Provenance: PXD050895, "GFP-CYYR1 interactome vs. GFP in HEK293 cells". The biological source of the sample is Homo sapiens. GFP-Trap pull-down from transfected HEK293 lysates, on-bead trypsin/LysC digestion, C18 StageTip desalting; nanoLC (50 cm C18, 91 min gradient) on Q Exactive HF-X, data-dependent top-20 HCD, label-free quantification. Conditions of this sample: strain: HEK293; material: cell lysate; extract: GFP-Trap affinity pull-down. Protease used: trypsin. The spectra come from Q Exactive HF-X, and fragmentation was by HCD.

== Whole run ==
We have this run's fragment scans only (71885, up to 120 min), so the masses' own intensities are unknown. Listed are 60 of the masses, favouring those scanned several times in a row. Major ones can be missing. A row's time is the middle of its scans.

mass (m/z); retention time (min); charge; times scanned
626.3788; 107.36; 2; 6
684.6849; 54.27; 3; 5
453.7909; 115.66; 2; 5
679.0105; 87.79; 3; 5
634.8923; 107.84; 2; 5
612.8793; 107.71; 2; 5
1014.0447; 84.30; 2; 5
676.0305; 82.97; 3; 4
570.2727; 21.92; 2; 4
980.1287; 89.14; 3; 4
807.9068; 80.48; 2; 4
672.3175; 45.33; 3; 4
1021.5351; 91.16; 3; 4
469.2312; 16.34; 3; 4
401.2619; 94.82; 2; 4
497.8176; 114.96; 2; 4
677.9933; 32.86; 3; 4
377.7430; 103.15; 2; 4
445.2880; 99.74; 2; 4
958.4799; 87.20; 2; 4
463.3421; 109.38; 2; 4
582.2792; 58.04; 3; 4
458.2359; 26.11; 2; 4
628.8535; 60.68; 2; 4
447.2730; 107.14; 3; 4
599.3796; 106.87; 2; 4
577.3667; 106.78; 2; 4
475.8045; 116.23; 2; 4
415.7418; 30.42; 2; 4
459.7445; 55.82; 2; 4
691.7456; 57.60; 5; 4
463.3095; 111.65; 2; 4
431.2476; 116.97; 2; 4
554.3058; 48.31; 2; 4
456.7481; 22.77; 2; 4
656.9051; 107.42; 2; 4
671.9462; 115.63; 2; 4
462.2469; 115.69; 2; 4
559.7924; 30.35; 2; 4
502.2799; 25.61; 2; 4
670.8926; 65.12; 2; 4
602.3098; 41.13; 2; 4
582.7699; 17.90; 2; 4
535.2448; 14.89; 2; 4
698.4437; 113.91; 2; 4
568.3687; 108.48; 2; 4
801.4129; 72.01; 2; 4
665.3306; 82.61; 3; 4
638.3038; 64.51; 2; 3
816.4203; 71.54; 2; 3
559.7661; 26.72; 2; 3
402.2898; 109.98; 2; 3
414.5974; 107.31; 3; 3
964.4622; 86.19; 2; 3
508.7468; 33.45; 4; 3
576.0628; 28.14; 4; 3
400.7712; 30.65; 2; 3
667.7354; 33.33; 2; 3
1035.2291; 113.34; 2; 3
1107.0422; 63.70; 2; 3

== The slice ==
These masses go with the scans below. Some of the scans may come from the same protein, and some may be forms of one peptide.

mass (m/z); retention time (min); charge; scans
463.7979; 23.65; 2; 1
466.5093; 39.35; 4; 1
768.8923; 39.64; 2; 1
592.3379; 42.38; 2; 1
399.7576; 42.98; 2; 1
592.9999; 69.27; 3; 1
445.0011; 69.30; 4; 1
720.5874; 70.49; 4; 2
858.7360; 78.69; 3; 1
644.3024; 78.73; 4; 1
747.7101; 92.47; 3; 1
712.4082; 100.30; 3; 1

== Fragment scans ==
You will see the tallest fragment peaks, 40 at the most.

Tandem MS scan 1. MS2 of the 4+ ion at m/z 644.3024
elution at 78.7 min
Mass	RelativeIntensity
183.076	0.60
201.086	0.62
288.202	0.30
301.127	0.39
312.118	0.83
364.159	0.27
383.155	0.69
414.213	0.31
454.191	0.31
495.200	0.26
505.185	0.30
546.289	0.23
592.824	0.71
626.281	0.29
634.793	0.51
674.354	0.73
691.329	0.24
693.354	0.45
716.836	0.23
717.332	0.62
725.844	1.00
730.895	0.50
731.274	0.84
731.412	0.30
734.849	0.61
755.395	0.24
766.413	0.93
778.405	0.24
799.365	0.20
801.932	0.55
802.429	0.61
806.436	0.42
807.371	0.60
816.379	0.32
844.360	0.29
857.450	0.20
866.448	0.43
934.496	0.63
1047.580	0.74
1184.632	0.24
First choice: QGLYRHPWDDISYVLPEHMSM
Certainty: 90%
Peaks accounted for: 505.19 is y4, 731.27 is y6 +PE, 844.36 is y7 +L, 755.40 is b6, 634.79 is b10²⁺, 691.33 is b11²⁺ +I, 734.85 is b12²⁺ +S, 816.38 is b13²⁺ +Y, 626.28 is b10-NH3²⁺, 725.84 is b12-H2O²⁺, 807.37 is b13-H2O²⁺, 364.16 is int. PEH, 495.20 is int. PEHM
Likely co-fragmented peptide: EAEAAIYHLQLFEELR, 3+, precursor 644.67. Ions: 201.09 is b2, 288.20 is y2, 693.35 is y5, 806.44 is y6, 934.50 is y7, 1047.58 is y8, 1184.63 is y9

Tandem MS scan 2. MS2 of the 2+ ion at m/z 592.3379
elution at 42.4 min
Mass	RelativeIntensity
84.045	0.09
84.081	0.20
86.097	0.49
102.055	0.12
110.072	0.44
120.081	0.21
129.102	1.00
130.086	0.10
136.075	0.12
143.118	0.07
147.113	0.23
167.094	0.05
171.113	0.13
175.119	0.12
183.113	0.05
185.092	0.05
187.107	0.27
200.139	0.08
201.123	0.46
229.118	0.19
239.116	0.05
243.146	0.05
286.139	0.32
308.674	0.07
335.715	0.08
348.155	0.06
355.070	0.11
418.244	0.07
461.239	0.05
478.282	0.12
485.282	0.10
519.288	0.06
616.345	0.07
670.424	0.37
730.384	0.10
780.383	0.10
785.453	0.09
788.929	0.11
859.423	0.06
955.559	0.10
First choice: DLGLDPGKQIK
Certainty: 99%
Peaks accounted for: 147.11 is y1 +K, 670.42 is y6, 335.72 is y6²⁺, 785.45 is y7 +D, 955.56 is y9 +GL, 478.28 is y9²⁺, 229.12 is b2 +DL, 286.14 is b3 +G, 519.29 is b10²⁺, 129.10 is y1-H2O, 130.09 is y1-NH3, 201.12 is a2, 84.05 is imm. Q-NH3, 84.08 is imm. K-NH3, 86.10 is imm. L/I
Likely co-fragmented peptide: DVGRPNFEEGGPTSVGR, 3+, precursor 591.96. Ions: 175.12 is y1, 418.24 is y4, 616.35 is y6, 730.38 is y8, 859.42 is y9

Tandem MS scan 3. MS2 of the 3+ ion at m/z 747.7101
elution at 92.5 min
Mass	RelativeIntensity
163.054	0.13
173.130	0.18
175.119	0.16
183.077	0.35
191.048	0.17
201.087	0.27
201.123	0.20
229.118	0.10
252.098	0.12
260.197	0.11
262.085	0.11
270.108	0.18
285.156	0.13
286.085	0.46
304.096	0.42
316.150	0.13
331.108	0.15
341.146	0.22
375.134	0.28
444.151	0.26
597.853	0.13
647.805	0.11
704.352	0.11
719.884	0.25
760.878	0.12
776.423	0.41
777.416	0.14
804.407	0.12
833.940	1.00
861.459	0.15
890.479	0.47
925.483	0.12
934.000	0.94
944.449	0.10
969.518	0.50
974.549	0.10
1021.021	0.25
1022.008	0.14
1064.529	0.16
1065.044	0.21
First choice: (+42.01)-ASCASIDIEDATQHLRDILK
Certainty: 99%
Peaks accounted for: 260.20 is y2 +LK, 597.85 is y10²⁺, 719.88 is y12²⁺ +ED, 776.42 is y13²⁺ +I, 833.94 is y14²⁺ +D, 890.48 is y15²⁺ +I, 934.00 is y16²⁺ +S, 969.52 is y17²⁺ +A, 1021.02 is y18²⁺ +C, 1064.53 is y19²⁺ +S, 201.09 is b2 +(+42.01)-AS, 304.10 is b3 +C, 375.13 is b4 +A, 925.48 is y16-NH3²⁺, 183.08 is b2-H2O, 286.09 is b3-H2O, 444.15 is b5-H2O, 163.05 is int. SC-CO, 173.13 is int. SI-CO, 191.05 is int. SC, 201.12 is int. SI, 229.12 is int. ID, 262.09 is int. SCA, 316.15 is int. SID

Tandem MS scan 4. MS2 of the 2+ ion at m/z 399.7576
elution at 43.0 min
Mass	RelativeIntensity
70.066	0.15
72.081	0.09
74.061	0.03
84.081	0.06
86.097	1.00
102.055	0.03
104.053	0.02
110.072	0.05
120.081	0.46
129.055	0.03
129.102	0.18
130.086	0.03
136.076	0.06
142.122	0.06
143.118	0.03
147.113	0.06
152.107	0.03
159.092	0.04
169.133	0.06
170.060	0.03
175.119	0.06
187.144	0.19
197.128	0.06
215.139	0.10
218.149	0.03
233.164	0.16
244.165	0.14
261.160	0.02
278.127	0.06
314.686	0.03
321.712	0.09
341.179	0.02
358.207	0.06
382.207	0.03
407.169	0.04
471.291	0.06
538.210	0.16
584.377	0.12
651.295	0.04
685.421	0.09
First choice: LTLLNPK
Certainty: 95%
Peaks accounted for: 147.11 is y1 +K, 244.17 is y2 +P, 358.21 is y3 +N, 471.29 is y4 +L, 584.38 is y5 +L, 685.42 is y6 +T, 215.14 is b2 +LT, 129.10 is y1-H2O, 130.09 is y1-NH3, 341.18 is y3-NH3, 197.13 is b2-H2O, 187.14 is a2, 70.07 is imm. P, 74.06 is imm. T, 84.08 is imm. K-NH3, 86.10 is imm. L/I

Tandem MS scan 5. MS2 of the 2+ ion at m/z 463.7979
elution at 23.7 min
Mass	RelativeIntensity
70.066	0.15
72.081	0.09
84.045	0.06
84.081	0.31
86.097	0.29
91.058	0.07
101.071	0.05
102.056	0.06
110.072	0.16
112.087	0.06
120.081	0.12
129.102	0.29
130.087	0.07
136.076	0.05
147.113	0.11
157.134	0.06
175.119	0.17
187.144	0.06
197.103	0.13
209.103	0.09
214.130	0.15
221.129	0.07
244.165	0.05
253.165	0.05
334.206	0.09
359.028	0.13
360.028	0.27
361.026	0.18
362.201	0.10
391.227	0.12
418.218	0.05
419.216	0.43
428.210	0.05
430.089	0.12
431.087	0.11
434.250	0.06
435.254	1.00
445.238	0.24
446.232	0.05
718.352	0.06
First choice: LRQIIQR
Certainty: 60%
Peaks accounted for: 175.12 is y1 +R, 253.17 is b2-NH3, 84.05 is imm. Q-NH3, 86.10 is imm. L/I, 101.07 is imm. Q, 112.09 is imm. R-NH3

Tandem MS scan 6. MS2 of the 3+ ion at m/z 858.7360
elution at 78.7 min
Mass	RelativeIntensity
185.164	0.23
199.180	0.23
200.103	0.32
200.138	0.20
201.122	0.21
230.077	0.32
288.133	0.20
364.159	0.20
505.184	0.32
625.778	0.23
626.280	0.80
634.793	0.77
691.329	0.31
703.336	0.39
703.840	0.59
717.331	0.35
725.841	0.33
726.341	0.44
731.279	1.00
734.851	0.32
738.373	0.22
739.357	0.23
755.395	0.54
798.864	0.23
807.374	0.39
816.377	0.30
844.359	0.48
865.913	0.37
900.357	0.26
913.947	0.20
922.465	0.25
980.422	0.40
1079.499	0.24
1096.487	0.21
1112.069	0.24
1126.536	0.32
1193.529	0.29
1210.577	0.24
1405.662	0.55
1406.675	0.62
The same neutral mass as scan 1, in a different charge state and at about the same time. Shared peaks include that scan's b6, b10²⁺, b11²⁺, b12²⁺, b13²⁺, y4, y6 and y7.
First choice: QGLYRHPWDDISYVLPEHMSM
Certainty: 90%
Peaks accounted for: 505.18 is y4, 731.28 is y6 +PE, 844.36 is y7 +L, 1193.53 is y10 +SYV, 755.40 is b6, 634.79 is b10²⁺, 691.33 is b11²⁺ +I, 734.85 is b12²⁺ +S, 816.38 is b13²⁺ +Y, 865.91 is b14²⁺ +V, 922.47 is b15²⁺ +L, 738.37 is b6-NH3, 625.78 is b10-H2O²⁺, 626.28 is b10-NH3²⁺, 725.84 is b12-H2O²⁺, 726.34 is b12-NH3²⁺, 807.37 is b13-H2O²⁺, 913.95 is b15-NH3²⁺, 201.12 is int. IS, 364.16 is int. PEH

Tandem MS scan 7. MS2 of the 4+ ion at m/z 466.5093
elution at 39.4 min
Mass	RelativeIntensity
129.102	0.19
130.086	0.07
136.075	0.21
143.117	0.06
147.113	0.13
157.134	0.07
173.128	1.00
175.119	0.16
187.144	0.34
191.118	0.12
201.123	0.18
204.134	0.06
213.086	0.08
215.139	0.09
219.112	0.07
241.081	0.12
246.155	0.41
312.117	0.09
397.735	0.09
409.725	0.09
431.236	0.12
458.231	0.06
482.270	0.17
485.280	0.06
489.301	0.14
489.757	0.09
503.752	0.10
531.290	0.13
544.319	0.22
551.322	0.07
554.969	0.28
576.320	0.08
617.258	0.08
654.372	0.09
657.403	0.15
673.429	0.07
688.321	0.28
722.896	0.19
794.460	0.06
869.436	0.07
First choice: SLAFHRPPYHLLQQR
Certainty: 99%
Peaks accounted for: 175.12 is y1 +R, 431.24 is y3 +QQ, 544.32 is y4 +L, 657.40 is y5 +L, 794.46 is y6 +H, 397.74 is y6²⁺, 576.32 is y9²⁺ +PPY, 654.37 is y10²⁺ +R, 722.90 is y11²⁺ +H, 482.27 is y11³⁺, 531.29 is y12³⁺ +F, 554.97 is y13³⁺ +A, 201.12 is b2 +SL, 173.13 is a2, 191.12 is int. AF-CO, 219.11 is int. AF, 136.08 is imm. Y

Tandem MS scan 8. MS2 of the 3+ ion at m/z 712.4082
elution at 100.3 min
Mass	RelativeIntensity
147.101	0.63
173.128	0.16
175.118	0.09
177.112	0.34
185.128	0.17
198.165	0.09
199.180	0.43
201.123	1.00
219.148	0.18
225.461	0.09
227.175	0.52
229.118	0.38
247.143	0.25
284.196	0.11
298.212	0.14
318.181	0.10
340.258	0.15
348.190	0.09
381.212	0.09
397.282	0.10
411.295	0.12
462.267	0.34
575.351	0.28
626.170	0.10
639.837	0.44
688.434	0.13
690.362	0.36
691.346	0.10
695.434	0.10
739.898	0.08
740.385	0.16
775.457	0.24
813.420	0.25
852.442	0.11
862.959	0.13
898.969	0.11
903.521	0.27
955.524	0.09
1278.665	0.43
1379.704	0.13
First choice: LLLAVFVTPLTDLRSDFSK
Certainty: 99%
Peaks accounted for: 381.21 is y3 +FSK, 852.44 is y7, 1278.67 is y11, 639.84 is y11²⁺, 1379.70 is y12 +T, 690.36 is y12²⁺, 739.90 is y13²⁺ +V, 813.42 is y14²⁺ +F, 862.96 is y15²⁺ +V, 227.18 is b2 +LL, 340.26 is b3 +L, 411.30 is b4 +A, 199.18 is a2, 284.20 is int. LAV, 298.21 is int. LLA, 318.18 is int. AVF, 348.19 is int. FVT, 397.28 is int. LLAV

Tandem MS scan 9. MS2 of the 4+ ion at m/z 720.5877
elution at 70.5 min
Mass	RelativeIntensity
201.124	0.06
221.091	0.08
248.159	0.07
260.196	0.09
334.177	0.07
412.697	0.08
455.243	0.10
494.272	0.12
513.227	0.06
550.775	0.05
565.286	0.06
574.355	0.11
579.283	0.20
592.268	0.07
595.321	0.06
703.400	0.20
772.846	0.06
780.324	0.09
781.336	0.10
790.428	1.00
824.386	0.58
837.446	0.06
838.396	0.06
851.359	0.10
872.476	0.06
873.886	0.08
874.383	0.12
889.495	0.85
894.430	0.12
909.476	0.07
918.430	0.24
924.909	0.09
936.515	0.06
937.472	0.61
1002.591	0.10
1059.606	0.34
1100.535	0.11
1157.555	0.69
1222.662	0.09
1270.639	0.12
First choice: VVRFGDEDLTWQDEHSAPFSWETK
Certainty: 90%
Peaks accounted for: 248.16 is y2 +TK, 894.43 is y7, 874.38 is y14²⁺, 924.91 is y15²⁺ +T, 918.43 is b8, 772.85 is b13-NH3²⁺
Likely co-fragmented peptide: VGSHITGGDIYGIVSENSLIK, 3+, precursor 720.38. Ions: 260.20 is y2, 494.27 is b5, 574.36 is y5, 595.32 is b6, 790.43 is y7, 824.39 is b9, 889.50 is y8, 937.47 is b10, 1059.61 is y10, 1100.54 is b11, 1157.56 is b12, 1222.66 is y11, 1270.64 is b13

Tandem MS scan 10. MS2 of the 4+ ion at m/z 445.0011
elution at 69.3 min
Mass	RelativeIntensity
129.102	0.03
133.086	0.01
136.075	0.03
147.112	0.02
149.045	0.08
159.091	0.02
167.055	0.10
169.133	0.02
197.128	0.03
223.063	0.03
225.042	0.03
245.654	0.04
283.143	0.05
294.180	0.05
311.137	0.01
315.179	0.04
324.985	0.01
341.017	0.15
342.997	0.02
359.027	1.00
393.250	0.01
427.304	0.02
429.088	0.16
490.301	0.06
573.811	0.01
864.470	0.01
First choice: FYWGHKEILIPVFK
Certainty: 90%
Peaks accounted for: 147.11 is y1 +K, 294.18 is y2 +F, 393.25 is y3 +V, 197.13 is y3²⁺, 490.30 is y4 +P, 245.65 is y4²⁺, 311.14 is b2 +FY, 129.10 is y1-H2O, 283.14 is a2, 136.08 is imm. Y, 159.09 is imm. W

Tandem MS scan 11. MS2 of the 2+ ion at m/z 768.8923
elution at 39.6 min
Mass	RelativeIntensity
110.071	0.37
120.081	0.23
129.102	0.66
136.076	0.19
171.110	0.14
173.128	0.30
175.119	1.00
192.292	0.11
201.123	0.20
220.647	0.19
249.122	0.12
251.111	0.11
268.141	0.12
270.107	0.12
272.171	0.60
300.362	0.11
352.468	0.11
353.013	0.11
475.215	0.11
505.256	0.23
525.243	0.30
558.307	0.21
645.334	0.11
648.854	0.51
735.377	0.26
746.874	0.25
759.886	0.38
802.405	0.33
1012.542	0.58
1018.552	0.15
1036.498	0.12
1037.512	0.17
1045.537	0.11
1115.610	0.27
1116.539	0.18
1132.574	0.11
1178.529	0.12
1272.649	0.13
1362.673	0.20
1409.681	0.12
First choice: (-17.03)-QEQRPLPNVSTER
Certainty: 99%
Peaks accounted for: 175.12 is y1 +R, 802.41 is y7, 1012.54 is y9 +PL, 648.85 is y11²⁺ +QR, 525.24 is b4, 735.38 is b6 +PL, 1045.54 is b9 +PNV, 1132.57 is b10 +S, 1362.67 is b12 +TE, 475.22 is y4-NH3, 759.89 is parent-H2O²⁺

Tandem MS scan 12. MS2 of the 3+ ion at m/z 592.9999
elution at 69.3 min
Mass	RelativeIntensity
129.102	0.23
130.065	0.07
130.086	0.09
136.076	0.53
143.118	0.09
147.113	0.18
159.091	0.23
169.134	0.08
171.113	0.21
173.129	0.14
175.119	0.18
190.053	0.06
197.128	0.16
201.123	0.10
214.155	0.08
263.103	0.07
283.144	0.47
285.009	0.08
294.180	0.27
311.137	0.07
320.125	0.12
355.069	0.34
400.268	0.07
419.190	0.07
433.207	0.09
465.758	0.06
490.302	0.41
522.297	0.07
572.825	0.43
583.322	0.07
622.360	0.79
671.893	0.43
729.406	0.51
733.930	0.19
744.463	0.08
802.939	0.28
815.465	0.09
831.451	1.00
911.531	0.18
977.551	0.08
Same neutral mass as scan 10, in a different charge state and at about the same time. The peaks in common include that scan's b2, y1, y2, y3²⁺ and y4.
First choice: FYWGHKEILIPVFK
Certainty: 90%
Peaks accounted for: 147.11 is y1 +K, 294.18 is y2 +F, 197.13 is y3²⁺ +V, 490.30 is y4 +P, 733.93 is y12²⁺, 815.47 is y13²⁺ +Y, 311.14 is b2 +FY, 129.10 is y1-H2O, 130.09 is y1-NH3, 283.14 is a2, 136.08 is imm. Y, 159.09 is imm. W

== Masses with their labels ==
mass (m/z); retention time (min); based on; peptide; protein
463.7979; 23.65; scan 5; LRQIIQR (uncertain); MSH2, if the peptide is right
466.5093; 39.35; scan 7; SLAFHRPPYHLLQQR; EDC4
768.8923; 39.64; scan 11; (-17.03)-QEQRPLPNVSTER; C1orf198
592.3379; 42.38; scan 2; DLGLDPGKQIK; MSH2
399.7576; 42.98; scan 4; LTLLNPK; ACLY
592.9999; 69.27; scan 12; FYWGHKEILIPVFK; ACLY
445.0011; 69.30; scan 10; FYWGHKEILIPVFK; ACLY
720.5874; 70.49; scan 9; VVRFGDEDLTWQDEHSAPFSWETK; C1orf198
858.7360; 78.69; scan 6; QGLYRHPWDDISYVLPEHMSM; ACLY
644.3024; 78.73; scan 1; QGLYRHPWDDISYVLPEHMSM; ACLY
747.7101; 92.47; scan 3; (+42.01)-ASCASIDIEDATQHLRDILK; EDC4
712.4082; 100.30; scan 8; LLLAVFVTPLTDLRSDFSK; MSH2

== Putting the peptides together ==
- Scans 1, 4, 6, 10 and 12: 3 peptides of ATP-citrate synthase (ACLY, P53396). These scans cover residues 266-272, 541-554 and 1081-1101 of its 1101 residues.
- Scans 2 and 8: 2 peptides of DNA mismatch repair protein Msh2 (MSH2, P43246). These scans cover residues 431-449 and 502-512 of its 934 residues. Scan 5 may belong here too.
- Scans 3 and 7: 2 peptides of Enhancer of mRNA-decapping protein 4 (EDC4, Q6P2E9). These scans cover residues 2-21 and 855-869 of its 1401 residues.
- Scans 9 and 11: 2 peptides of Uncharacterized protein C1orf198 (C1orf198, Q9H425). These scans cover residues 105-128 and 250-262 of its 327 residues.